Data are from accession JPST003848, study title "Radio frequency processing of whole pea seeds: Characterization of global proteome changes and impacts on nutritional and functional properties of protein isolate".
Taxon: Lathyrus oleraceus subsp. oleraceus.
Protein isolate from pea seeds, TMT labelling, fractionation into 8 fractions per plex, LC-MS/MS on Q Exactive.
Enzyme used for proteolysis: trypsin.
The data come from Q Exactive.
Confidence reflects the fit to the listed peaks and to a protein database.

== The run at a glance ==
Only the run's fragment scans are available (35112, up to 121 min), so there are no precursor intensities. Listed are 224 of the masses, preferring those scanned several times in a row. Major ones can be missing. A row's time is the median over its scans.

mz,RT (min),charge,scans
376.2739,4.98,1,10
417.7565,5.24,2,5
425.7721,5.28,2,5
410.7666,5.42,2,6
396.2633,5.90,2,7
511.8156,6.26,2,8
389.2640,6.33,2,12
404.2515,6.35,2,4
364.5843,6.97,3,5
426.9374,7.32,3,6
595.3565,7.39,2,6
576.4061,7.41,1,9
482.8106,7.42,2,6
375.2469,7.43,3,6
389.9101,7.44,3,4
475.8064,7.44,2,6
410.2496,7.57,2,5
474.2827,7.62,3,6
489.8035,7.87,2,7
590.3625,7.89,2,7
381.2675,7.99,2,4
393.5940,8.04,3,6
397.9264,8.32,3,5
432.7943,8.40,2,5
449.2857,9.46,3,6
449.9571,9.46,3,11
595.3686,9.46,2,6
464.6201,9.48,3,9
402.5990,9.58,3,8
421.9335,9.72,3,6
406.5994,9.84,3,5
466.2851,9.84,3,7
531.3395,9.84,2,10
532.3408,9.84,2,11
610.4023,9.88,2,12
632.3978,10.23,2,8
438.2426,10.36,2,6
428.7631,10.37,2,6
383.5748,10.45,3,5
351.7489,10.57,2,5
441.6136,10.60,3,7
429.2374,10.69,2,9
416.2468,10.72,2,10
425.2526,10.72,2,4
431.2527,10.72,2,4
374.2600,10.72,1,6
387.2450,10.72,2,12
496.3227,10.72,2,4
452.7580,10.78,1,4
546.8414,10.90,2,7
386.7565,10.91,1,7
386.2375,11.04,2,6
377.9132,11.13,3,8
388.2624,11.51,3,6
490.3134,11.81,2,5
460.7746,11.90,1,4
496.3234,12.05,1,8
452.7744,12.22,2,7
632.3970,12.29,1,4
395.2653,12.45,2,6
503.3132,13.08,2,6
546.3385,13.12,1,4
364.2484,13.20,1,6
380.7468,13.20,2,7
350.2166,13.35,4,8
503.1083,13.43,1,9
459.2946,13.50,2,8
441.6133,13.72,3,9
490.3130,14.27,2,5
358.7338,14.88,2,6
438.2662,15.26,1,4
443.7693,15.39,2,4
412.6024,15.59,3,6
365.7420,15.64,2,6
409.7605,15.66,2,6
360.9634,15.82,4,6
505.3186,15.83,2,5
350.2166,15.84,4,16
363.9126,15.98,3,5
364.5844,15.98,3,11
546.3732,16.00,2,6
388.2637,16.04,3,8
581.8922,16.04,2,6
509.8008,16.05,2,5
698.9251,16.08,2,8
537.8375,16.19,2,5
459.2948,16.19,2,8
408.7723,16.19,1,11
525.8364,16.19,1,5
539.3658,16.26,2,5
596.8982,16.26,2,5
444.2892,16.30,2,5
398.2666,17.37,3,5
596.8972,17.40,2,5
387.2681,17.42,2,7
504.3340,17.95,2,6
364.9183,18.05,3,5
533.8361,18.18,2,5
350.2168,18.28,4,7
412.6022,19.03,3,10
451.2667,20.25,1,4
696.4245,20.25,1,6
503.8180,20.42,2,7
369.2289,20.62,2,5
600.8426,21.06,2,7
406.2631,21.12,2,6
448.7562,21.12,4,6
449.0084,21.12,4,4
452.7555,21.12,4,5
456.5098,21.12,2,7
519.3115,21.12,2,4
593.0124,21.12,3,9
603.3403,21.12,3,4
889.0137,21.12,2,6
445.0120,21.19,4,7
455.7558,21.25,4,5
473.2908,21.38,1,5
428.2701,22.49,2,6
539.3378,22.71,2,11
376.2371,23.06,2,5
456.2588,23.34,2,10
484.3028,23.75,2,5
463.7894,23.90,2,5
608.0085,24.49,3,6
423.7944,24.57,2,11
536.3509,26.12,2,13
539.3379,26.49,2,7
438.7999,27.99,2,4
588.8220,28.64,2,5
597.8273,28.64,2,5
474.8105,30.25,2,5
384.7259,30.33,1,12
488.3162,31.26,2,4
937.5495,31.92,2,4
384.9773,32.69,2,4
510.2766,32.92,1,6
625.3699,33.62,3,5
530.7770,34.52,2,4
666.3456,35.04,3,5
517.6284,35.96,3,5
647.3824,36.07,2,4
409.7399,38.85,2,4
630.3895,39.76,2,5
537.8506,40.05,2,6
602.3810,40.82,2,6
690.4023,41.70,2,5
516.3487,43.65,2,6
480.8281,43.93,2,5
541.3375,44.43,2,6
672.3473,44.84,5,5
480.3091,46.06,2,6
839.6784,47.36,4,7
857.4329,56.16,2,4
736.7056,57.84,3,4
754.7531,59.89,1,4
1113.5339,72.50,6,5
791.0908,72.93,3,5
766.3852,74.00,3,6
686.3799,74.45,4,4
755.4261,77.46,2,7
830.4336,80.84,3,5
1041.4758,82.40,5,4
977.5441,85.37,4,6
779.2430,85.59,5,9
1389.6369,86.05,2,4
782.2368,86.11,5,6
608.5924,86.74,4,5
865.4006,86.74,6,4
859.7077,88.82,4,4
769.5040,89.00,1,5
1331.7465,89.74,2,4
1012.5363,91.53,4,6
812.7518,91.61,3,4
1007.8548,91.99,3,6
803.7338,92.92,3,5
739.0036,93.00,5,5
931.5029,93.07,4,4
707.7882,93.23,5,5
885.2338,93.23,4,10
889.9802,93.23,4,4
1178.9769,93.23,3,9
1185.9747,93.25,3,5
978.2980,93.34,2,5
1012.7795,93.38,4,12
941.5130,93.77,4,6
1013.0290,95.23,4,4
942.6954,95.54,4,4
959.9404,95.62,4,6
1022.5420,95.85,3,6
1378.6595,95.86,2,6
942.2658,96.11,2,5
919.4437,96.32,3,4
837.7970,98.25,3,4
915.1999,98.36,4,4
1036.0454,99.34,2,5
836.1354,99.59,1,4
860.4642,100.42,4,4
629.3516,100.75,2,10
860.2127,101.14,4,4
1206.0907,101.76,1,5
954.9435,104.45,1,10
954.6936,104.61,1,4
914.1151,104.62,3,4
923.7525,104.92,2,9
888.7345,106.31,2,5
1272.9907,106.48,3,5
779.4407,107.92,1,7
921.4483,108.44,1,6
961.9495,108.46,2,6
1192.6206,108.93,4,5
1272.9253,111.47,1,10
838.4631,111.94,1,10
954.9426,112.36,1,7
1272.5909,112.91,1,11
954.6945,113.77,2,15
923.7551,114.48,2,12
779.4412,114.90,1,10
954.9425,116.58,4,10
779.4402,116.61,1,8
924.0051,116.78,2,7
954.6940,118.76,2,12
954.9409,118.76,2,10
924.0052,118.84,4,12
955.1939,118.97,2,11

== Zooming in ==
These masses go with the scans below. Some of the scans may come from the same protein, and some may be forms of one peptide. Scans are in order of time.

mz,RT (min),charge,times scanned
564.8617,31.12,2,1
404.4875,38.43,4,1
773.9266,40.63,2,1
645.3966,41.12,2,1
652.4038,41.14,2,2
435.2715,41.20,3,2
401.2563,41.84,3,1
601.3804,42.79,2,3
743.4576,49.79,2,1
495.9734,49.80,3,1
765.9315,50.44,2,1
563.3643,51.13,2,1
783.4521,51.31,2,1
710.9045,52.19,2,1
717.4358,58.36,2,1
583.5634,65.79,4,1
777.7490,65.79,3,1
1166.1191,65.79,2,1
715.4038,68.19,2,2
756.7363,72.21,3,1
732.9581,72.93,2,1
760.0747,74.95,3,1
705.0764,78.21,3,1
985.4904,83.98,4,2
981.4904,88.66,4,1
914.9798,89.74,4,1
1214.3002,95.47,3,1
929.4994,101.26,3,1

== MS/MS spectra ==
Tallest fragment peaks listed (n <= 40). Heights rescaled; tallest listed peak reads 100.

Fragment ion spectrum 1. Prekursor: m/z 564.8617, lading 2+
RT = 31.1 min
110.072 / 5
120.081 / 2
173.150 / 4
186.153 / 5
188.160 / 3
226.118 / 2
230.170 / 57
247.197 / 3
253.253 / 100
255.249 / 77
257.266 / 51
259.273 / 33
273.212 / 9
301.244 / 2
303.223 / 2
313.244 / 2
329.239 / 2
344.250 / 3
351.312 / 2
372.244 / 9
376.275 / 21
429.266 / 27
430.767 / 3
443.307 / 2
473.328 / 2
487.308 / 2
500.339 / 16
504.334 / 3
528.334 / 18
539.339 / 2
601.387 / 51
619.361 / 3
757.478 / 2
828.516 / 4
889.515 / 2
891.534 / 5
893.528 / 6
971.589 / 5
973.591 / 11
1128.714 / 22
Matches:
1) [+229.1629]-AAGVPQK[+229.1629] - 0.99
Protein: CBM20 domain-containing protein (KIW84_066600, A0A9D4WIK2)
Interpreted peaks: [(230.17, "intact tag"), (601.39, "y3+"), (429.27, "b3+"), (1128.71, "parent+"), (376.28, "y1+"), (528.33, "b4+"), (500.34, "a4+"), (372.24, "b2+"), (273.21, "a1+"), (828.52, "y6+"), (504.33, "y2+"), (344.25, "a2+"), (757.48, "y5+"), (487.31, "y2-NH3+")]

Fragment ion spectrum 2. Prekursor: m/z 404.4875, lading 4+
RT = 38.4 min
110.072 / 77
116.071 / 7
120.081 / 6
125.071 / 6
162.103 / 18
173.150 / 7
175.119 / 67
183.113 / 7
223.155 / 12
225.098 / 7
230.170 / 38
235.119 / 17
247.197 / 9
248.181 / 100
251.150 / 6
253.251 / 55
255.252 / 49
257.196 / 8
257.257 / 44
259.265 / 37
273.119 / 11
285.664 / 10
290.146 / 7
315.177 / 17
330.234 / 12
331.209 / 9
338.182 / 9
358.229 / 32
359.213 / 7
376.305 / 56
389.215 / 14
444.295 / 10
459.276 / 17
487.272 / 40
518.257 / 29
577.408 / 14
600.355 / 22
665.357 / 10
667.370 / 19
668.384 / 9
Matches:
1) [+229.1629]-QELPHLSHLGVR - 0.85
2) anything else - 0.15
Protein: CBM20 domain-containing protein (KIW84_066600, A0A9D4WIK2)
Interpreted peaks: [(110.07, "immonium H"), (175.12, "y1+"), (487.27, "b2+"), (230.17, "intact tag"), (358.23, "b1+"), (600.36, "b3+"), (459.28, "a2+"), (330.23, "a1+"), (444.30, "y4+"), (338.18, "HLS internal"), (331.21, "y3+"), (668.38, "y6+")]

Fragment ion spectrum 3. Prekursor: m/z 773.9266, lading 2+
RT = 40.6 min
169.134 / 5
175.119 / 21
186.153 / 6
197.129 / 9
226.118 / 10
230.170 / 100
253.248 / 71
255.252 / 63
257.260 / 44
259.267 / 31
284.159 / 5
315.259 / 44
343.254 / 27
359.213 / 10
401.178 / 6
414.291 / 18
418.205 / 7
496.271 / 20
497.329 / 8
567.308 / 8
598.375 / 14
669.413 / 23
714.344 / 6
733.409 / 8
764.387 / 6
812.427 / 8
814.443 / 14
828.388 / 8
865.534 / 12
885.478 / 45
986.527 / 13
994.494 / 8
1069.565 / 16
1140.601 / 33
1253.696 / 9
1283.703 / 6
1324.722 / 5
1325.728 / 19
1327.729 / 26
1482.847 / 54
Matches:
1) [+229.1629]-IAM[+15.9949]TAPVVTNER - 0.99
Protein: SOUL heme-binding family protein (KIW84_076631, A0A9D4VYD1)
Interpreted peaks: [(230.17, "intact tag"), (885.48, "y8+"), (315.26, "a1+"), (1140.60, "y11-CH4SO+"), (343.25, "b1+"), (669.41, "b5-CH4SO+"), (175.12, "y1+"), (414.29, "b2+"), (1069.57, "y10-CH4SO+"), (814.44, "y7+"), (598.38, "b4-CH4SO+"), (986.53, "y9+"), (865.53, "b7-CH4SO+"), (733.41, "b5+"), (497.33, "b3-CH4SO+"), (418.21, "y3+"), (401.18, "y3-NH3+")]

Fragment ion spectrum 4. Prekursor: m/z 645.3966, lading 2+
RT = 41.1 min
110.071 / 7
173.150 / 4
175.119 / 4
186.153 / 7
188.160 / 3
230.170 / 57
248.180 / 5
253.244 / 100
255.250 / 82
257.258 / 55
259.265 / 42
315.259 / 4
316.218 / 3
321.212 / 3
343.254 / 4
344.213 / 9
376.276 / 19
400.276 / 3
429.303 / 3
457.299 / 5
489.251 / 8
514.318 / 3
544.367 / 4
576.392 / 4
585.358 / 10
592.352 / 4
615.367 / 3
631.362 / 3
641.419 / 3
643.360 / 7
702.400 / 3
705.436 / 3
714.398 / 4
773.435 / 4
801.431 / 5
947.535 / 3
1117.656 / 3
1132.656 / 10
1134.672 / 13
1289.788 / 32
Matches:
1) [+229.1629]-LGNEASIK[+229.1629] - 0.90
Protein: DUF642 domain-containing protein (KIW84_060804, A0A9D5A3A7)
Interpreted peaks: [(230.17, "intact tag"), (1289.79, "parent+"), (376.28, "y1+"), (643.36, "b4+"), (801.43, "b6+"), (576.39, "y3+"), (343.25, "b1+"), (773.44, "a6+"), (315.26, "a1+"), (714.40, "b5+"), (400.28, "b2+"), (947.54, "y7+"), (514.32, "b3+"), (615.37, "a4+")]

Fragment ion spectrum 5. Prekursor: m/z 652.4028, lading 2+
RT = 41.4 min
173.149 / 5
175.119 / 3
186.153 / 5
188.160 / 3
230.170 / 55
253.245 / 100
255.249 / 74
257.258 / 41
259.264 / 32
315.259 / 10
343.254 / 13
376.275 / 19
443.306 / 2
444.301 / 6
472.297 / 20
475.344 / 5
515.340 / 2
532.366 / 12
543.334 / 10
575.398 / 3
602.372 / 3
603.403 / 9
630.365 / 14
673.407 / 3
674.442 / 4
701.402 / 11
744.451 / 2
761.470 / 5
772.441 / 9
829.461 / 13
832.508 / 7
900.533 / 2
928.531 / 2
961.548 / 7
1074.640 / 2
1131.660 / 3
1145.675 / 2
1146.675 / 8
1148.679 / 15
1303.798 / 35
Matches:
1) [+229.1629]-LEASAAGVK[+229.1629] - 0.99
Protein: CBM20 domain-containing protein (KIW84_066600, A0A9D4WIK2)
Interpreted peaks: [(230.17, "intact tag"), (1303.80, "parent+"), (472.30, "b2+"), (376.28, "y1+"), (630.37, "b4+"), (343.25, "b1+"), (829.46, "b7+"), (532.37, "y3+"), (701.40, "b5+"), (315.26, "a1+"), (543.33, "b3+"), (603.40, "y4+"), (772.44, "b6+"), (832.51, "y7+"), (961.55, "y8+"), (444.30, "a2+"), (761.47, "y6+"), (475.34, "y2+"), (674.44, "y5+"), (602.37, "a4+"), (673.41, "a5+"), (515.34, "a3+"), (900.53, "a8+"), (928.53, "b8+"), (744.45, "y6-NH3+")]

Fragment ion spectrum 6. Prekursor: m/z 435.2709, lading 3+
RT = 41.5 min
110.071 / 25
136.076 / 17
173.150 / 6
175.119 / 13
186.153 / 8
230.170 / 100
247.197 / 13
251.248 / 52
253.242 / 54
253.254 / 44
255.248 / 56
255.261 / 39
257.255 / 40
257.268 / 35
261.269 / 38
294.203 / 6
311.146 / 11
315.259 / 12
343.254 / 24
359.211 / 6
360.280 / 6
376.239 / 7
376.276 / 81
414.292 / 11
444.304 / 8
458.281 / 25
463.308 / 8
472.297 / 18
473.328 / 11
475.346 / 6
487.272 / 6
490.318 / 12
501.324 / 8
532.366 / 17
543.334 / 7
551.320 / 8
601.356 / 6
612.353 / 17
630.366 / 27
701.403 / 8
The same neutral mass as scan 5, at another charge and at about the same time. Shared peaks include that scan's b1+, b2+, b3+, b4+, b5+, y1+, y2+ and y3+.
Matches:
1) [+229.1629]-LEASAAGVK[+229.1629] - 0.99
Protein: CBM20 domain-containing protein (KIW84_066600, A0A9D4WIK2)
Interpreted peaks: [(230.17, "intact tag"), (376.28, "y1+"), (630.37, "b4+"), (343.25, "b1+"), (472.30, "b2+"), (532.37, "y3+"), (612.35, "b4-H2O+"), (315.26, "a1+"), (701.40, "b5+"), (444.30, "a2+"), (543.33, "b3+"), (475.35, "y2+")]

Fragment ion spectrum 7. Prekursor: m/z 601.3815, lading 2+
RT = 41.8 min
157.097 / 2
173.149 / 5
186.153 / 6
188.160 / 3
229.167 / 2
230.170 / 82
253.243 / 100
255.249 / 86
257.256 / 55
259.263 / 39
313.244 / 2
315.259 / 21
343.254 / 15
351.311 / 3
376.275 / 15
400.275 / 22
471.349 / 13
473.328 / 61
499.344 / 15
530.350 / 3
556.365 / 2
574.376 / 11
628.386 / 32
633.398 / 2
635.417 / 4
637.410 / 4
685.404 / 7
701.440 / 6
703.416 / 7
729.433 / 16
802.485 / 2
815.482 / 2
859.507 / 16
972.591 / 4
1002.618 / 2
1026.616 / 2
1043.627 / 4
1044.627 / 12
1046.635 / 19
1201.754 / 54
Matches:
1) [+229.1629]-IGVETPK[+229.1629] - 0.99
Protein: SOUL heme-binding family protein (KIW84_076631, A0A9D4VYD1)
Interpreted peaks: [(230.17, "intact tag"), (473.33, "y2+"), (1201.75, "parent+"), (628.39, "b4+"), (400.28, "b2+"), (315.26, "a1+"), (729.43, "b5+"), (859.51, "y6+"), (343.25, "b1+"), (376.28, "y1+"), (499.34, "b3+"), (471.35, "a3+"), (574.38, "y3+"), (685.40, "y4-H2O+"), (703.42, "y4+"), (701.44, "a5+"), (556.37, "y3-H2O+"), (802.49, "y5+")]

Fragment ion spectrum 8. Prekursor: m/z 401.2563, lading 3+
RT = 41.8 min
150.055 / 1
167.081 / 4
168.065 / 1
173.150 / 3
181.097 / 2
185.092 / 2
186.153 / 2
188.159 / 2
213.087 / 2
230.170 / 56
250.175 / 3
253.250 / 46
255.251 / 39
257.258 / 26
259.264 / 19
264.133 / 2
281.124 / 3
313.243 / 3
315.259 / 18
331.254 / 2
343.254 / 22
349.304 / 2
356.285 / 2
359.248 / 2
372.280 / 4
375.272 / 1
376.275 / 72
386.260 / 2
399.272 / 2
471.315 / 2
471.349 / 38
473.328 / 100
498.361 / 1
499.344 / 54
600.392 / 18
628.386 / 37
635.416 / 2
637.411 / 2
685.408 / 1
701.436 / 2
Same neutral mass as scan 7, in a different charge state and at about the same time. Recurring here: that scan's b1+, b3+, b4+, y1+ and y2+.
Matches:
1) [+229.1629]-IGVETPK[+229.1629] - 0.98
Protein: SOUL heme-binding family protein (KIW84_076631, A0A9D4VYD1)
Interpreted peaks: [(473.33, "y2+"), (376.28, "y1+"), (230.17, "intact tag"), (499.34, "b3+"), (471.35, "a3+"), (628.39, "b4+"), (343.25, "b1+"), (315.26, "a1+"), (600.39, "a4+"), (372.28, "a2+"), (359.25, "y1-NH3+"), (685.41, "y4-H2O+")]

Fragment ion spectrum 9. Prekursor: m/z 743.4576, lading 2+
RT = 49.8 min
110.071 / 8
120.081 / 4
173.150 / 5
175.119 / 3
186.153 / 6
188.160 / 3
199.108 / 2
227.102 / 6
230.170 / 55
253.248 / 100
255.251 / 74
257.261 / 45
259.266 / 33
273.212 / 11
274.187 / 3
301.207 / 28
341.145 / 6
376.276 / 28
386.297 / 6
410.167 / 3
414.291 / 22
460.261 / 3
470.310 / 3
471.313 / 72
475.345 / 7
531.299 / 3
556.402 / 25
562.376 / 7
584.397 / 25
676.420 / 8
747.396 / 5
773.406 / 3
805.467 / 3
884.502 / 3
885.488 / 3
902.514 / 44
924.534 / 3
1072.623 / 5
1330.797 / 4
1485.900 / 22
Matches:
1) [+229.1629]-ALGIPENSVK[+229.1629] - 0.99
Protein: CBM20 domain-containing protein (KIW84_066600, A0A9D4WIK2)
Interpreted peaks: [(471.31, "b3+"), (230.17, "intact tag"), (902.51, "y6+"), (301.21, "b1+"), (376.28, "y1+"), (556.40, "a4+"), (584.40, "b4+"), (1485.90, "parent+"), (414.29, "b2+"), (273.21, "a1+"), (676.42, "y4+"), (475.35, "y2+"), (562.38, "y3+"), (341.15, "PEN internal"), (386.30, "a2+"), (1072.62, "y8+"), (885.49, "y6-NH3+"), (884.50, "y6-H2O+"), (805.47, "y5+"), (924.53, "b7+")]

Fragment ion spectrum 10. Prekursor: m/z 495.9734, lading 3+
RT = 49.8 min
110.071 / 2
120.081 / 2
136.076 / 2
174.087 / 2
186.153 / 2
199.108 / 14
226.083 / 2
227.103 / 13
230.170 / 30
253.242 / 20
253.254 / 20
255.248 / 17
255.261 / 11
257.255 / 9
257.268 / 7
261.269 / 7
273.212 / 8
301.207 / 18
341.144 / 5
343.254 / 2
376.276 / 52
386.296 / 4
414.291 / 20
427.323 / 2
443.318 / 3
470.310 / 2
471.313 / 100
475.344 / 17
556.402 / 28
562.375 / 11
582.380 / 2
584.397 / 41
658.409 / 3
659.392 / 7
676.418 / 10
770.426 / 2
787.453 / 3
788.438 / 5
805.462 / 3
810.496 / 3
The same neutral mass as scan 9, in a different charge state and at about the same time. Recurring here: scan 9's b2+, b3+, b4+, y1+, y2+, y3+, y4+ and y5+.
Matches:
1) [+229.1629]-ALGIPENSVK[+229.1629] - 0.99
Protein: CBM20 domain-containing protein (KIW84_066600, A0A9D4WIK2)
Interpreted peaks: [(471.31, "b3+"), (376.28, "y1+"), (584.40, "b4+"), (230.17, "intact tag"), (556.40, "a4+"), (414.29, "b2+"), (301.21, "b1+"), (475.34, "y2+"), (199.11, "PE-CO internal"), (227.10, "PE internal"), (562.38, "y3+"), (676.42, "y4+"), (273.21, "a1+"), (659.39, "y4-NH3+"), (788.44, "y5-NH3+"), (341.14, "PEN internal"), (386.30, "a2+"), (805.46, "y5+"), (443.32, "a3+"), (787.45, "y5-H2O+"), (658.41, "y4-H2O+"), (810.50, "b6+")]

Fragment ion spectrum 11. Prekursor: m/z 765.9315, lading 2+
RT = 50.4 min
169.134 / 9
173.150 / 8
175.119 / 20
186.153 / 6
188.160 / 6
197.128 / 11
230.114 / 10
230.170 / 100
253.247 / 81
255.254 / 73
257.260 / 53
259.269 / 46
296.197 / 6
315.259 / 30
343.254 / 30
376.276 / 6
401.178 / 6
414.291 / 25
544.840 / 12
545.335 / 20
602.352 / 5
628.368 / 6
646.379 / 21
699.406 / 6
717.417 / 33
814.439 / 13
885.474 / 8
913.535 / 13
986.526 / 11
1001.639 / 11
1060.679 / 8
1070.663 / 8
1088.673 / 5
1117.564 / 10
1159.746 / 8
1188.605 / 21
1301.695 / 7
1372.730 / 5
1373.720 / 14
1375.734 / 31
Compared with scan 3, the neutral mass is about 15.99 Da lighter. Recurring here: that scan's b1+, b2+, y1+, y7+, y8+ and y9+. Shifted by that mass: that scan's b5+ to 717.42.
Matches:
1) [+229.1629]-IAMTAPVVTNER - 0.99
Protein: SOUL heme-binding family protein (KIW84_076631, A0A9D4VYD1)
Interpreted peaks: [(230.17, "intact tag"), (717.42, "b5+"), (315.26, "a1+"), (343.25, "b1+"), (414.29, "b2+"), (1188.61, "y11+"), (646.38, "b4+"), (175.12, "y1+"), (545.34, "b3+"), (814.44, "y7+"), (913.54, "b7+"), (986.53, "y9+"), (1117.56, "y10+"), (885.47, "y8+"), (628.37, "b4-H2O+"), (401.18, "y3-NH3+"), (296.20, "PVV internal"), (699.41, "b5-H2O+")]

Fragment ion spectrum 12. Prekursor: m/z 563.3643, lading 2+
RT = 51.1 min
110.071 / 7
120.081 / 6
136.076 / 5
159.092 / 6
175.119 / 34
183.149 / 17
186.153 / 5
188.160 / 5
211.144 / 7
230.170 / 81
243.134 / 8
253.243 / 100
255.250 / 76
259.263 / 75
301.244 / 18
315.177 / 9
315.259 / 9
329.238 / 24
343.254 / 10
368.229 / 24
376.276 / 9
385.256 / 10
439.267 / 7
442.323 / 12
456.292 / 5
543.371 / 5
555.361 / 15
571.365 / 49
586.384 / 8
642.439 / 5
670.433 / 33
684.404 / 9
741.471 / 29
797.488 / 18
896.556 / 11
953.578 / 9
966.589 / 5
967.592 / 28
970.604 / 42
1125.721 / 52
Matches:
1) [+229.1629]-VIEVAPIR - 0.99
Protein: THIF-type NAD/FAD binding fold domain-containing protein (KIW84_053544, A0A9D4WT99)
Interpreted peaks: [(230.17, "intact tag"), (1125.72, "parent+"), (571.37, "b3+"), (175.12, "y1+"), (670.43, "b4+"), (741.47, "b5+"), (329.24, "b1+"), (368.23, "y3-NH3+"), (797.49, "y7+"), (301.24, "a1+"), (555.36, "y5+"), (442.32, "b2+"), (385.26, "y3+"), (684.40, "y6+"), (439.27, "y4-NH3+"), (543.37, "a3+"), (642.44, "a4+"), (456.29, "y4+")]

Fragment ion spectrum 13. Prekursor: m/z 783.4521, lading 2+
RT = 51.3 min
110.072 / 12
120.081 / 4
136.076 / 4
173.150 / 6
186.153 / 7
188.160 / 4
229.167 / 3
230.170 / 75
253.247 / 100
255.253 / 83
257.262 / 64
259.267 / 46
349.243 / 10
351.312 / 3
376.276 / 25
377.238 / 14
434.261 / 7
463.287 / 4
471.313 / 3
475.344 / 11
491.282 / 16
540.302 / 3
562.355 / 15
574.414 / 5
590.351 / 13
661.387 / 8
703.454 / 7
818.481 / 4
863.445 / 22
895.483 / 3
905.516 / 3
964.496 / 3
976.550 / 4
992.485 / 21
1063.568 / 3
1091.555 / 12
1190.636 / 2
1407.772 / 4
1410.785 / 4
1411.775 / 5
Matches:
1) [+229.1629]-FGGVASDEVVK[+229.1629] - 0.99
Protein: SOUL heme-binding family protein (KIW84_076631, A0A9D4VYD1)
Interpreted peaks: [(230.17, "intact tag"), (376.28, "y1+"), (863.45, "b7+"), (992.49, "b8+"), (491.28, "b3+"), (562.36, "a4+"), (377.24, "b1+"), (590.35, "b4+"), (1091.56, "b9+"), (475.34, "y2+"), (349.24, "a1+"), (661.39, "b5+"), (703.45, "y4+"), (434.26, "b2+"), (574.41, "y3+"), (976.55, "y7+"), (818.48, "y5+"), (120.08, "immonium F"), (463.29, "a3+"), (1063.57, "a9+"), (905.52, "y6+"), (964.50, "a8+"), (1190.64, "b10+")]

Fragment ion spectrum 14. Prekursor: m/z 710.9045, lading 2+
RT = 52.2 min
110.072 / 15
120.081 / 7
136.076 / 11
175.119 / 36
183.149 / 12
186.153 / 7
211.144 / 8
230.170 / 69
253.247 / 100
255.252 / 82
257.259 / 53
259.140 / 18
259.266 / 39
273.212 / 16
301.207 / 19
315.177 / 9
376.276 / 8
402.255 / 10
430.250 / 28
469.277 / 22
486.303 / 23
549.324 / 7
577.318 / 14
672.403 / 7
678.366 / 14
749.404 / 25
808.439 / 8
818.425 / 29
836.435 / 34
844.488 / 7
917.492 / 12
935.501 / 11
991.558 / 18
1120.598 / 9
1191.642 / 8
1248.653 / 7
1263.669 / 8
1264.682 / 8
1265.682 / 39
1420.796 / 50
Matches:
1) [+229.1629]-AEFTASVPLTR - 0.99
Protein: CBM20 domain-containing protein (KIW84_066600, A0A9D4WIK2)
Interpreted peaks: [(230.17, "intact tag"), (1420.80, "parent+"), (175.12, "y1+"), (836.44, "b6+"), (818.43, "b6-H2O+"), (430.25, "b2+"), (749.40, "b5+"), (486.30, "y4+"), (469.28, "y4-NH3+"), (301.21, "b1+"), (991.56, "y9+"), (259.14, "y2-NH3+"), (273.21, "a1+"), (577.32, "b3+"), (678.37, "b4+"), (917.49, "b7-H2O+"), (183.15, "PL-CO internal"), (935.50, "b7+"), (402.26, "a2+"), (1120.60, "y10+"), (211.14, "PL internal"), (808.44, "a6+"), (844.49, "y8+"), (120.08, "immonium F"), (672.40, "y6+"), (549.32, "a3+")]

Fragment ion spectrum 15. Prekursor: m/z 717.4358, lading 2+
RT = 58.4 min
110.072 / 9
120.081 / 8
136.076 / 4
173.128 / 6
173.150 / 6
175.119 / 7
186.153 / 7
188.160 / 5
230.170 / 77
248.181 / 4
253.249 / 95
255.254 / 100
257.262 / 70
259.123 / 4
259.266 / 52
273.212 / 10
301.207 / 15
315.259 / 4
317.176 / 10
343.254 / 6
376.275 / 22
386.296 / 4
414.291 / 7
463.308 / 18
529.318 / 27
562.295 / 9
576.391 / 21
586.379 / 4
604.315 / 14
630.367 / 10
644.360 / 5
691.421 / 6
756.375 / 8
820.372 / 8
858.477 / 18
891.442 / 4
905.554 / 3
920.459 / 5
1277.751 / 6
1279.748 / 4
Matches:
1) [+229.1629]-ALDTLDLSK[+229.1629] - 0.99
Protein: Leucine-rich repeat-containing N-terminal plant-type domain-containing protein (KIW84_056461, A0A9D5AJQ2)
Interpreted peaks: [(230.17, "intact tag"), (529.32, "b3+"), (376.28, "y1+"), (576.39, "y3+"), (858.48, "b6+"), (463.31, "y2+"), (301.21, "b1+"), (273.21, "a1+"), (630.37, "b4+"), (414.29, "b2+"), (691.42, "y4+"), (386.30, "a2+"), (905.55, "y6+")]

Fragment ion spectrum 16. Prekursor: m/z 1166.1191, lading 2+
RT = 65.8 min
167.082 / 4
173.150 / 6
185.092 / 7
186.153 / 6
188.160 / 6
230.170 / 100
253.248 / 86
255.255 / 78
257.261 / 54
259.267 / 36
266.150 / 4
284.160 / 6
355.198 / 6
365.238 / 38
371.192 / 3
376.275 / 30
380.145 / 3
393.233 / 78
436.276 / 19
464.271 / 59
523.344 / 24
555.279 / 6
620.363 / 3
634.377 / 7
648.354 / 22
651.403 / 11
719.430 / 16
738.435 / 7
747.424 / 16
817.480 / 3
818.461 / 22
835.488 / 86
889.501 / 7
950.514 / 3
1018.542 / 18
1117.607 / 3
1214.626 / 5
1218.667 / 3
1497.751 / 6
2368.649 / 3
Matches:
1) [+229.1629]-YAPSVAAEVTYDPSQFK[+229.1629] - 0.99
Protein: SOUL heme-binding family protein (KIW84_076631, A0A9D4VYD1)
Interpreted peaks: [(230.17, "intact tag"), (835.49, "y5+"), (393.23, "b1+"), (464.27, "b2+"), (365.24, "a1+"), (376.28, "y1+"), (523.34, "y2+"), (648.35, "b4+"), (818.46, "b6+"), (436.28, "a2+"), (1018.54, "b8+"), (719.43, "a5+"), (747.42, "b5+"), (651.40, "y3+"), (185.09, "PS internal"), (738.44, "y4+"), (889.50, "b7+"), (634.38, "y3-NH3+"), (284.16, "PSV internal"), (355.20, "APSV internal"), (555.28, "PSVAAE internal"), (1214.63, "y8+"), (266.15, "PSV-H2O internal"), (167.08, "PS-H2O internal"), (1117.61, "b9+"), (817.48, "y5-H2O+"), (380.15, "TYD internal"), (950.51, "y6+"), (1218.67, "b10+"), (620.36, "a4+"), (371.19, "VAAE internal")]

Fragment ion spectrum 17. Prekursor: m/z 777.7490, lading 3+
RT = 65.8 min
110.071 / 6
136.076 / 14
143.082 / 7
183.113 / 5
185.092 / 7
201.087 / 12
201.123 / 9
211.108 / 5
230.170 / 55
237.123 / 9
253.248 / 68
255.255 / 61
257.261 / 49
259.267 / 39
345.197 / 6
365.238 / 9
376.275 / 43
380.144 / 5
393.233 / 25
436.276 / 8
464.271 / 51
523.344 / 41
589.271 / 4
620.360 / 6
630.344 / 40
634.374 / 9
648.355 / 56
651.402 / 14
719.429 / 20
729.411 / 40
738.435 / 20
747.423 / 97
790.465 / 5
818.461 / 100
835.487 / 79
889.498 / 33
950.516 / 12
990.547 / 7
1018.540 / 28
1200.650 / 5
The same neutral mass as scan 16, at another charge and at about the same time. Recurring here: scan 16's b7+, b8+, y1+, y2+, y3+, y4+, y5+ and y6+.
Matches:
1) [+229.1629]-YAPSVAAEVTYDPSQFK[+229.1629] - 0.99
Protein: SOUL heme-binding family protein (KIW84_076631, A0A9D4VYD1)
Interpreted peaks: [(818.46, "b6+"), (747.42, "b5+"), (835.49, "y5+"), (648.36, "b4+"), (230.17, "intact tag"), (464.27, "b2+"), (376.28, "y1+"), (523.34, "y2+"), (729.41, "b5-H2O+"), (630.34, "b4-H2O+"), (889.50, "b7+"), (1018.54, "b8+"), (393.23, "b1+"), (738.44, "y4+"), (719.43, "a5+"), (136.08, "immonium Y"), (651.40, "y3+"), (201.09, "AE internal"), (950.52, "y6+"), (634.37, "y3-NH3+"), (201.12, "VT internal"), (365.24, "a1+"), (436.28, "a2+"), (185.09, "PS internal"), (990.55, "a8+"), (143.08, "AA internal"), (620.36, "a4+"), (183.11, "VT-H2O internal"), (1200.65, "b10-H2O+"), (790.47, "a6+"), (380.14, "TYD internal")]

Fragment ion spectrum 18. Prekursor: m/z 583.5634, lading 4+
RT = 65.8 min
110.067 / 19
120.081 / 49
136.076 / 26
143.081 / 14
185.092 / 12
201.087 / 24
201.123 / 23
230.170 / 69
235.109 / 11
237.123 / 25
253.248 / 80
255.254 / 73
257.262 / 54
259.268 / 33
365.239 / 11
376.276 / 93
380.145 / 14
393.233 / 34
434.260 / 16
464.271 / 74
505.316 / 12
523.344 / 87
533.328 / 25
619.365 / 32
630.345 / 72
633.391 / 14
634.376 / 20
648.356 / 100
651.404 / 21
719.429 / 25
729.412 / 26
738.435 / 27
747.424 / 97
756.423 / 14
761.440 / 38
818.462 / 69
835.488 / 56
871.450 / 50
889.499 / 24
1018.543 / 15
The same neutral mass as scan 17, in a different charge state and at about the same time. The peaks in common include that scan's b6+, b7+, b8+, y1+, y2+, y3+, y4+ and y5+.
Matches:
1) [+229.1629]-YAPSVAAEVTYDPSQFK[+229.1629] - 0.99
Protein: SOUL heme-binding family protein (KIW84_076631, A0A9D4VYD1)
Interpreted peaks: [(648.36, "b4+"), (747.42, "b5+"), (376.28, "y1+"), (523.34, "y2+"), (464.27, "b2+"), (630.35, "b4-H2O+"), (230.17, "intact tag"), (818.46, "b6+"), (835.49, "y5+"), (120.08, "immonium F"), (393.23, "b1+"), (738.44, "y4+"), (136.08, "immonium Y"), (729.41, "b5-H2O+"), (719.43, "a5+"), (533.33, "a3+"), (889.50, "b7+"), (201.09, "AE internal"), (201.12, "VT internal"), (651.40, "y3+"), (634.38, "y3-NH3+"), (1018.54, "b8+"), (380.15, "TYD internal"), (143.08, "AA internal"), (633.39, "y3-H2O+"), (185.09, "PS internal"), (365.24, "a1+")]

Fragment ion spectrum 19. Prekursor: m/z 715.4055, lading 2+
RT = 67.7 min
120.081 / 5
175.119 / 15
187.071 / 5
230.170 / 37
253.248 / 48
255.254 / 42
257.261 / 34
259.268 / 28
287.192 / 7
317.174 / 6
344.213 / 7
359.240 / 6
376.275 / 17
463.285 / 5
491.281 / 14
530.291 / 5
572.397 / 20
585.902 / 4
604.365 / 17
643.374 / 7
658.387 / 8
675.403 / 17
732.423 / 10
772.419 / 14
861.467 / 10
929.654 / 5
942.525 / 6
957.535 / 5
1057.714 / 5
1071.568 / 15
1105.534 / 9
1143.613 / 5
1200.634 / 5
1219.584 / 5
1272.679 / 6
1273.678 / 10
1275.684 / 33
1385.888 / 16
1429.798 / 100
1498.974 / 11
Matches:
1) [+229.1629]-GWGLELGELAR - 0.90
Protein: 6-phosphogluconate dehydrogenase, decarboxylating (KIW84_035858, A0A9D4Y793)
Interpreted peaks: [(1429.80, "parent+"), (230.17, "intact tag"), (175.12, "y1+"), (1071.57, "b8+"), (772.42, "b5+"), (658.39, "y6+"), (287.19, "b1+"), (643.37, "b4+"), (942.53, "b7+"), (359.24, "y3+"), (530.29, "b3+"), (1143.61, "y10+"), (957.54, "y9+")]

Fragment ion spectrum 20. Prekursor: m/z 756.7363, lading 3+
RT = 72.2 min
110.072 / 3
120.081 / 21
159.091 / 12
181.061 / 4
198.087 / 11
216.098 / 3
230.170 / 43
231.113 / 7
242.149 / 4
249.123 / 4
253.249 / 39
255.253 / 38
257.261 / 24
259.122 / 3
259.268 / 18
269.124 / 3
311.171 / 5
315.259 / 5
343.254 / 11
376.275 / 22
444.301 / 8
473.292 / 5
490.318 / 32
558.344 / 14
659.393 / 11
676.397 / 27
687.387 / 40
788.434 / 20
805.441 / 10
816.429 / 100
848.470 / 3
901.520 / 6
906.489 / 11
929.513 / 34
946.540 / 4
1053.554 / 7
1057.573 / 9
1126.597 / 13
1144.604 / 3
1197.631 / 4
Matches:
1) [+229.1629]-LTNEELQSAFTEWNK[+229.1629] - 0.99
Protein: 6-phosphogluconate dehydrogenase, decarboxylating (KIW84_035858, A0A9D4Y793)
Interpreted peaks: [(816.43, "b5+"), (230.17, "intact tag"), (687.39, "b4+"), (929.51, "b6+"), (490.32, "y2+"), (676.40, "y3+"), (376.28, "y1+"), (120.08, "immonium F"), (788.43, "a5+"), (558.34, "b3+"), (1126.60, "b8-H2O+"), (159.09, "immonium W"), (343.25, "b1+"), (198.09, "TN-H2O internal"), (906.49, "y5+"), (659.39, "a4+"), (805.44, "y4+"), (1057.57, "b7+"), (444.30, "b2+"), (1053.55, "y6+"), (231.11, "FT-H2O internal"), (901.52, "a6+"), (315.26, "a1+"), (473.29, "y2-NH3+"), (1197.63, "b9-H2O+"), (249.12, "FT internal"), (242.15, "LQ internal"), (1144.60, "b8+"), (216.10, "TN internal")]

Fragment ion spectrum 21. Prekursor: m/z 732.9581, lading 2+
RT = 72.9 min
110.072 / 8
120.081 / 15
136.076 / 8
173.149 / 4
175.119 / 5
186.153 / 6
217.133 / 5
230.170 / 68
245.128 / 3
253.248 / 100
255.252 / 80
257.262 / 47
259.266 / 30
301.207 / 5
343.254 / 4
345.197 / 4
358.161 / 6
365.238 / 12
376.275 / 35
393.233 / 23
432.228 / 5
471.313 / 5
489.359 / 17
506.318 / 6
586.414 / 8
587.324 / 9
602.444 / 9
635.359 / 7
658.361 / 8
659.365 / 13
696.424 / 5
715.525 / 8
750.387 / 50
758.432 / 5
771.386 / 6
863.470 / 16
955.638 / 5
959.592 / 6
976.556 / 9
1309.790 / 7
Matches:
1) [+229.1629]-YIEDILLK[+229.1629] - 0.99
Protein: 6-phosphogluconate dehydrogenase, decarboxylating (KIW84_035858, A0A9D4Y793)
Interpreted peaks: [(230.17, "intact tag"), (750.39, "b4+"), (376.28, "y1+"), (393.23, "b1+"), (489.36, "y2+"), (863.47, "b5+"), (365.24, "a1+"), (976.56, "b6+"), (602.44, "y3+"), (136.08, "immonium Y"), (715.53, "y4+"), (635.36, "b3+"), (959.59, "y6+"), (506.32, "b2+"), (358.16, "IED internal")]

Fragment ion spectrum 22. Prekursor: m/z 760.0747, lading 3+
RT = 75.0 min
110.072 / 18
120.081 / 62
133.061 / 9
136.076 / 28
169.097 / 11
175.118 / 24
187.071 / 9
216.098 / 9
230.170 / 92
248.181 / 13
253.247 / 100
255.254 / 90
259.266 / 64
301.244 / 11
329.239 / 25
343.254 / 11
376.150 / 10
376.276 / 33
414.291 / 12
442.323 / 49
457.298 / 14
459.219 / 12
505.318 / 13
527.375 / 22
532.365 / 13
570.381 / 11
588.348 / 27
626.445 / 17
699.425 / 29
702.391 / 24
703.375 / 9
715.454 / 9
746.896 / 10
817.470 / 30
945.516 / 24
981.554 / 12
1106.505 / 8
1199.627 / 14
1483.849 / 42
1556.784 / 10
Matches:
1) [+229.1629]-VLPYDQLM[+15.9949]QELDVTNVR - 0.90
Protein: COP9 signalosome complex subunit 7 (KIW84_033278, A0A9D4XY34)
Interpreted peaks: [(230.17, "intact tag"), (442.32, "b2+"), (817.47, "b5+"), (136.08, "immonium Y"), (588.35, "y5+"), (329.24, "b1+"), (175.12, "y1+"), (945.52, "b6+"), (301.24, "a1+"), (376.15, "PYD internal"), (703.38, "y6+")]

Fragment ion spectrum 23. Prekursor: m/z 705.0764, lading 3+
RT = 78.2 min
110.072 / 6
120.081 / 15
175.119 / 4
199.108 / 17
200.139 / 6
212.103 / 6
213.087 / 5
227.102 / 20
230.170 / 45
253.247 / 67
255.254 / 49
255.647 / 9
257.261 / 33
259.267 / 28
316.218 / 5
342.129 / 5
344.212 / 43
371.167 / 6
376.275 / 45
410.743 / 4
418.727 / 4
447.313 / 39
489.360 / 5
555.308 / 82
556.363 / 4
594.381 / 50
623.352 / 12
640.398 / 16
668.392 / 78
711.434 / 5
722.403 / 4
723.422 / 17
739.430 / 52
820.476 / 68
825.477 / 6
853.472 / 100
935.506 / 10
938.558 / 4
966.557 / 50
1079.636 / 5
Matches:
1) [+229.1629]-NPNLANLLVDPEFAK[+229.1629] - 0.99
Protein: 6-phosphogluconate dehydrogenase, decarboxylating (KIW84_035858, A0A9D4Y793)
Interpreted peaks: [(853.47, "b6+"), (555.31, "b3+"), (668.39, "b4+"), (820.48, "y5+"), (739.43, "b5+"), (594.38, "y3+"), (966.56, "b7+"), (230.17, "intact tag"), (376.28, "y1+"), (344.21, "b1+"), (447.31, "y2+"), (227.10, "PE internal"), (199.11, "PE-CO internal"), (723.42, "y4+"), (640.40, "a4+"), (120.08, "immonium F"), (623.35, "PNLANL internal"), (935.51, "y6+"), (212.10, "PN internal"), (825.48, "a6+"), (1079.64, "b8+"), (711.43, "a5+"), (213.09, "DP internal"), (316.22, "a1+"), (342.13, "DPE internal"), (722.40, "b5-NH3+"), (938.56, "a7+"), (410.74, "y5++")]

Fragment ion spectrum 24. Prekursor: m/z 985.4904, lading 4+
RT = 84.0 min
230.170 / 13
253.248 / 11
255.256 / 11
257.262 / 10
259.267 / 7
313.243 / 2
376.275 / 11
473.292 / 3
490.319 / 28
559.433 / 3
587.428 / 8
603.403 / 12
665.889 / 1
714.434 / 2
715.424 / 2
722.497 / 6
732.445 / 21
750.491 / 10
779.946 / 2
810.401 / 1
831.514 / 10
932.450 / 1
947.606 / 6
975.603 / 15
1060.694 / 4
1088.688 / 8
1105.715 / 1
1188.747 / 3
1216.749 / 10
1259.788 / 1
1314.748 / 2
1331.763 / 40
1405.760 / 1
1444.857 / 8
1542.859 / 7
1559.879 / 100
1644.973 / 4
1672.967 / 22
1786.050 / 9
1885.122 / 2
Matches:
1) [+229.1629]-SSANVEDLAGM[+15.9949]SAAGLYESIPNVSPSNPTVFADAVGR - 0.60
2) anything else - 0.40
Protein: CBM20 domain-containing protein (KIW84_066600, A0A9D4WIK2), if the peptide is right
Interpreted peaks: [(230.17, "intact tag"), (932.45, "b7+")]

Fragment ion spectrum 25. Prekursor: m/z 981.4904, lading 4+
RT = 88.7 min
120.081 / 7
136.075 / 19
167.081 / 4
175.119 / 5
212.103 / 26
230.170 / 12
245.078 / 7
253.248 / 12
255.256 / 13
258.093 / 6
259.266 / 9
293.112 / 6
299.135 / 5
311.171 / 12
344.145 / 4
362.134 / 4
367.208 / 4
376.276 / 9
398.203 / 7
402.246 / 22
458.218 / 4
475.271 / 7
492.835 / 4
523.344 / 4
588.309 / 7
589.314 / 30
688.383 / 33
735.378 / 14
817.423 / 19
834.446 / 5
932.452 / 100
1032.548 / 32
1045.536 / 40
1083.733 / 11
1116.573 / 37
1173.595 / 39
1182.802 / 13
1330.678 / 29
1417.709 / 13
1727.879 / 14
Matches:
1) [+229.1629]-SSANVEDLAGMSAAGLYESIPNVSPSNPTVFADAVGR - 0.90
Protein: CBM20 domain-containing protein (KIW84_066600, A0A9D4WIK2)
Interpreted peaks: [(932.45, "b7+"), (1045.54, "b8+"), (1173.60, "b10+"), (1116.57, "b9+"), (688.38, "b5+"), (1032.55, "y10+"), (589.31, "b4+"), (1330.68, "y13+"), (212.10, "PN internal"), (402.25, "y4+"), (817.42, "b6+"), (136.08, "immonium Y"), (1727.88, "y17+"), (735.38, "y7+"), (1417.71, "y14+"), (230.17, "intact tag"), (311.17, "PNV internal"), (245.08, "ED internal"), (120.08, "immonium F"), (475.27, "b3+"), (588.31, "y6+"), (398.20, "PNVS internal"), (293.11, "YE internal"), (834.45, "y8+"), (299.14, "PSN internal"), (175.12, "y1+"), (344.15, "VED internal")]

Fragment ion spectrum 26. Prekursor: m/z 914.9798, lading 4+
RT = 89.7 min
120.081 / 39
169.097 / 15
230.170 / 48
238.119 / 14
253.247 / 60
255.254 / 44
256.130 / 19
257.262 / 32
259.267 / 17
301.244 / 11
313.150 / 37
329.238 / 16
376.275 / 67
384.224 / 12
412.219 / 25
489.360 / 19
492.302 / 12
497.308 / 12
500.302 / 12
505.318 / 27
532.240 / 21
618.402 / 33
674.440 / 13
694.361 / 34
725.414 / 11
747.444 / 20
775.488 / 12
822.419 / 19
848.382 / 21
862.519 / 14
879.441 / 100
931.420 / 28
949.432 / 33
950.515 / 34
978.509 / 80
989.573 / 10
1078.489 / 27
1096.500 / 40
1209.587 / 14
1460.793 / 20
Matches:
1) [+229.1629]-VYSDQGVPASFEVPSGAVLPFGSM[+15.9949]ELELEK[+229.1629] - 0.90
Protein: CBM20 domain-containing protein (KIW84_066600, A0A9D4WIK2)
Interpreted peaks: [(879.44, "b6+"), (978.51, "b7+"), (376.28, "y1+"), (230.17, "intact tag"), (120.08, "immonium F"), (313.15, "PSGA internal"), (950.52, "a7+"), (694.36, "b4+"), (618.40, "y3+"), (505.32, "y2+"), (412.22, "PSGAV internal"), (532.24, "PASFE internal"), (747.44, "y4+"), (822.42, "b5+"), (256.13, "PAS internal"), (329.24, "b1+"), (169.10, "PA internal"), (238.12, "PAS-H2O internal"), (492.30, "b2+"), (301.24, "a1+"), (989.57, "y6+")]

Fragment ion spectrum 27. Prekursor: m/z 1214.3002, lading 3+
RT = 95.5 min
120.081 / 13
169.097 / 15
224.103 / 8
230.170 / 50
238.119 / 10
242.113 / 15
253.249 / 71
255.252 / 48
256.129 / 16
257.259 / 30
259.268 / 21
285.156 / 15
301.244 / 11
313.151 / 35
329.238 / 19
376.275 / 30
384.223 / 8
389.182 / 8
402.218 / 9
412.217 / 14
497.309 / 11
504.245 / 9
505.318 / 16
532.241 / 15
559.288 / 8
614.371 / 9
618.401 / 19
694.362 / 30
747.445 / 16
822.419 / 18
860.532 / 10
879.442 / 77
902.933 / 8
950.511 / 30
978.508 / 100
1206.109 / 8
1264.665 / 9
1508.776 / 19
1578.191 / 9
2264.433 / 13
Against scan 26, this peptide measures about 16.01 Da lighter. Shared peaks include scan 26's b4+, b5+, b6+, b7+, y1+, y2+, y3+ and y4+.
Matches:
1) [+229.1629]-VYSDQGVPASFEVPSGAVLPFGSMELELEK[+229.1629] - 0.90
Protein: CBM20 domain-containing protein (KIW84_066600, A0A9D4WIK2)
Interpreted peaks: [(978.51, "b7+"), (879.44, "b6+"), (230.17, "intact tag"), (313.15, "PSGA internal"), (376.28, "y1+"), (694.36, "b4+"), (950.51, "a7+"), (618.40, "y3+"), (329.24, "b1+"), (1508.78, "y11+"), (822.42, "b5+"), (747.45, "y4+"), (505.32, "y2+"), (256.13, "PAS internal"), (285.16, "QGV internal"), (242.11, "PSG internal"), (169.10, "PA internal"), (532.24, "PASFE internal"), (412.22, "PSGAV internal"), (120.08, "immonium F"), (301.24, "a1+"), (238.12, "PAS-H2O internal"), (860.53, "y5+"), (1264.67, "y9+"), (224.10, "PSG-H2O internal"), (389.18, "PFGS internal")]

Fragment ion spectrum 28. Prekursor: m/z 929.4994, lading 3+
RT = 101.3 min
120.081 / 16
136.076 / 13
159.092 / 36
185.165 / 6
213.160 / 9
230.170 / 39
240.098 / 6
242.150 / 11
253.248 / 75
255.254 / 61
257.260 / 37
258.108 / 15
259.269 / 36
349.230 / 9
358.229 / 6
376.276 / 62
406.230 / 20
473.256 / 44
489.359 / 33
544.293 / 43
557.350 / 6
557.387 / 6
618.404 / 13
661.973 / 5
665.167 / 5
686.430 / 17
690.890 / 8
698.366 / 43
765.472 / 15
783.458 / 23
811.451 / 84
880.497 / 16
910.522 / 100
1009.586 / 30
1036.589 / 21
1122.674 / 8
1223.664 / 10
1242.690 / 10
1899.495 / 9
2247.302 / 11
Matches: no peptide assigned
A peptide near this m/z would explain some peaks: [+229.1629]-QDAPGIVVLQEWWGVDFEIK[+229.1629] (3+, m/z 929.84): y1+ 376.28, b2+ 473.26, y2+ 489.36, b3+ 544.29, y3+ 618.40, b5+ 698.37, y4+ 765.47, b6+ 811.45, y5+ 880.50, b7+ 910.52, b8+ 1009.59, y7+ 1036.59, b9+ 1122.67

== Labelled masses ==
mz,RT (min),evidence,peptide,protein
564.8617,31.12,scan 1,[+229.1629]-AAGVPQK[+229.1629],CBM20 domain-containing protein (A0A9D4WIK2)
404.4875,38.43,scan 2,[+229.1629]-QELPHLSHLGVR,CBM20 domain-containing protein (A0A9D4WIK2)
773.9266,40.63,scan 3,[+229.1629]-IAM[+15.9949]TAPVVTNER,SOUL heme-binding family protein (A0A9D4VYD1)
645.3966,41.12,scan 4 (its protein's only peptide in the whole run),[+229.1629]-LGNEASIK[+229.1629],DUF642 domain-containing protein (A0A9D5A3A7) (rests on one peptide)
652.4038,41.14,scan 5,[+229.1629]-LEASAAGVK[+229.1629],CBM20 domain-containing protein (A0A9D4WIK2)
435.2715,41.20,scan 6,[+229.1629]-LEASAAGVK[+229.1629],CBM20 domain-containing protein (A0A9D4WIK2)
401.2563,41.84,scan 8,[+229.1629]-IGVETPK[+229.1629],SOUL heme-binding family protein (A0A9D4VYD1)
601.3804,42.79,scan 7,[+229.1629]-IGVETPK[+229.1629],SOUL heme-binding family protein (A0A9D4VYD1)
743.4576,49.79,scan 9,[+229.1629]-ALGIPENSVK[+229.1629],CBM20 domain-containing protein (A0A9D4WIK2)
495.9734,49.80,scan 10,[+229.1629]-ALGIPENSVK[+229.1629],CBM20 domain-containing protein (A0A9D4WIK2)
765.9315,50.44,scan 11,[+229.1629]-IAMTAPVVTNER,SOUL heme-binding family protein (A0A9D4VYD1)
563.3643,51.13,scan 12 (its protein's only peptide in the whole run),[+229.1629]-VIEVAPIR,THIF-type NAD/FAD binding fold domain-containing protein (A0A9D4WT99) (rests on one peptide)
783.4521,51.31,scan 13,[+229.1629]-FGGVASDEVVK[+229.1629],SOUL heme-binding family protein (A0A9D4VYD1)
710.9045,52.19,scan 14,[+229.1629]-AEFTASVPLTR,CBM20 domain-containing protein (A0A9D4WIK2)
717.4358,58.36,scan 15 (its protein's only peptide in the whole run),[+229.1629]-ALDTLDLSK[+229.1629],Leucine-rich repeat-containing N-terminal plant-type domain-containing protein (A0A9D5AJQ2) (rests on one peptide)
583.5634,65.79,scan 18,[+229.1629]-YAPSVAAEVTYDPSQFK[+229.1629],SOUL heme-binding family protein (A0A9D4VYD1)
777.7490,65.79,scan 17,[+229.1629]-YAPSVAAEVTYDPSQFK[+229.1629],SOUL heme-binding family protein (A0A9D4VYD1)
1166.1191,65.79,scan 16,[+229.1629]-YAPSVAAEVTYDPSQFK[+229.1629],SOUL heme-binding family protein (A0A9D4VYD1)
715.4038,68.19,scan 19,[+229.1629]-GWGLELGELAR,"6-phosphogluconate dehydrogenase, decarboxylating (A0A9D4Y793)"
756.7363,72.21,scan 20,[+229.1629]-LTNEELQSAFTEWNK[+229.1629],"6-phosphogluconate dehydrogenase, decarboxylating (A0A9D4Y793)"
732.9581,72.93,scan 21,[+229.1629]-YIEDILLK[+229.1629],"6-phosphogluconate dehydrogenase, decarboxylating (A0A9D4Y793)"
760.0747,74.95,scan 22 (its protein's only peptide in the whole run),[+229.1629]-VLPYDQLM[+15.9949]QELDVTNVR,COP9 signalosome complex subunit 7 (A0A9D4XY34) (rests on one peptide)
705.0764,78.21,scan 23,[+229.1629]-NPNLANLLVDPEFAK[+229.1629],"6-phosphogluconate dehydrogenase, decarboxylating (A0A9D4Y793)"
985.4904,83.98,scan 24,[+229.1629]-SSANVEDLAGM[+15.9949]SAAGLYESIPNVSPSNPTVFADAVGR (uncertain),"CBM20 domain-containing protein (A0A9D4WIK2), if the peptide is right"
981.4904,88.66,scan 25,[+229.1629]-SSANVEDLAGMSAAGLYESIPNVSPSNPTVFADAVGR,CBM20 domain-containing protein (A0A9D4WIK2)
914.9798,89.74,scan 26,[+229.1629]-VYSDQGVPASFEVPSGAVLPFGSM[+15.9949]ELELEK[+229.1629],CBM20 domain-containing protein (A0A9D4WIK2)
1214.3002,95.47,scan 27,[+229.1629]-VYSDQGVPASFEVPSGAVLPFGSMELELEK[+229.1629],CBM20 domain-containing protein (A0A9D4WIK2)
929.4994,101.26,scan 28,unknown,-

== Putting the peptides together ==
- Scans 1, 2, 5, 6, 9, 10, 14, 25, 26 and 27: 7 peptides of CBM20 domain-containing protein (KIW84_066600, A0A9D4WIK2). These scans cover residues 345-355, 645-654, 747-758, 788-796, 872-901, 963-999 and 1015-1021 of its 1172 residues. Scan 24 may belong here too.
- Scans 3, 7, 8, 11, 13, 16, 17 and 18: 4 peptides of SOUL heme-binding family protein (KIW84_076631, A0A9D4VYD1). These scans cover residues 38-44, 59-75, 118-129 and 172-182 of its 227 residues.
- Scans 19, 20, 21 and 23: 4 peptides of 6-phosphogluconate dehydrogenase, decarboxylating (KIW84_035858, A0A9D4Y793). These scans cover residues 156-163, 215-229, 359-369 and 392-406 of its 486 residues.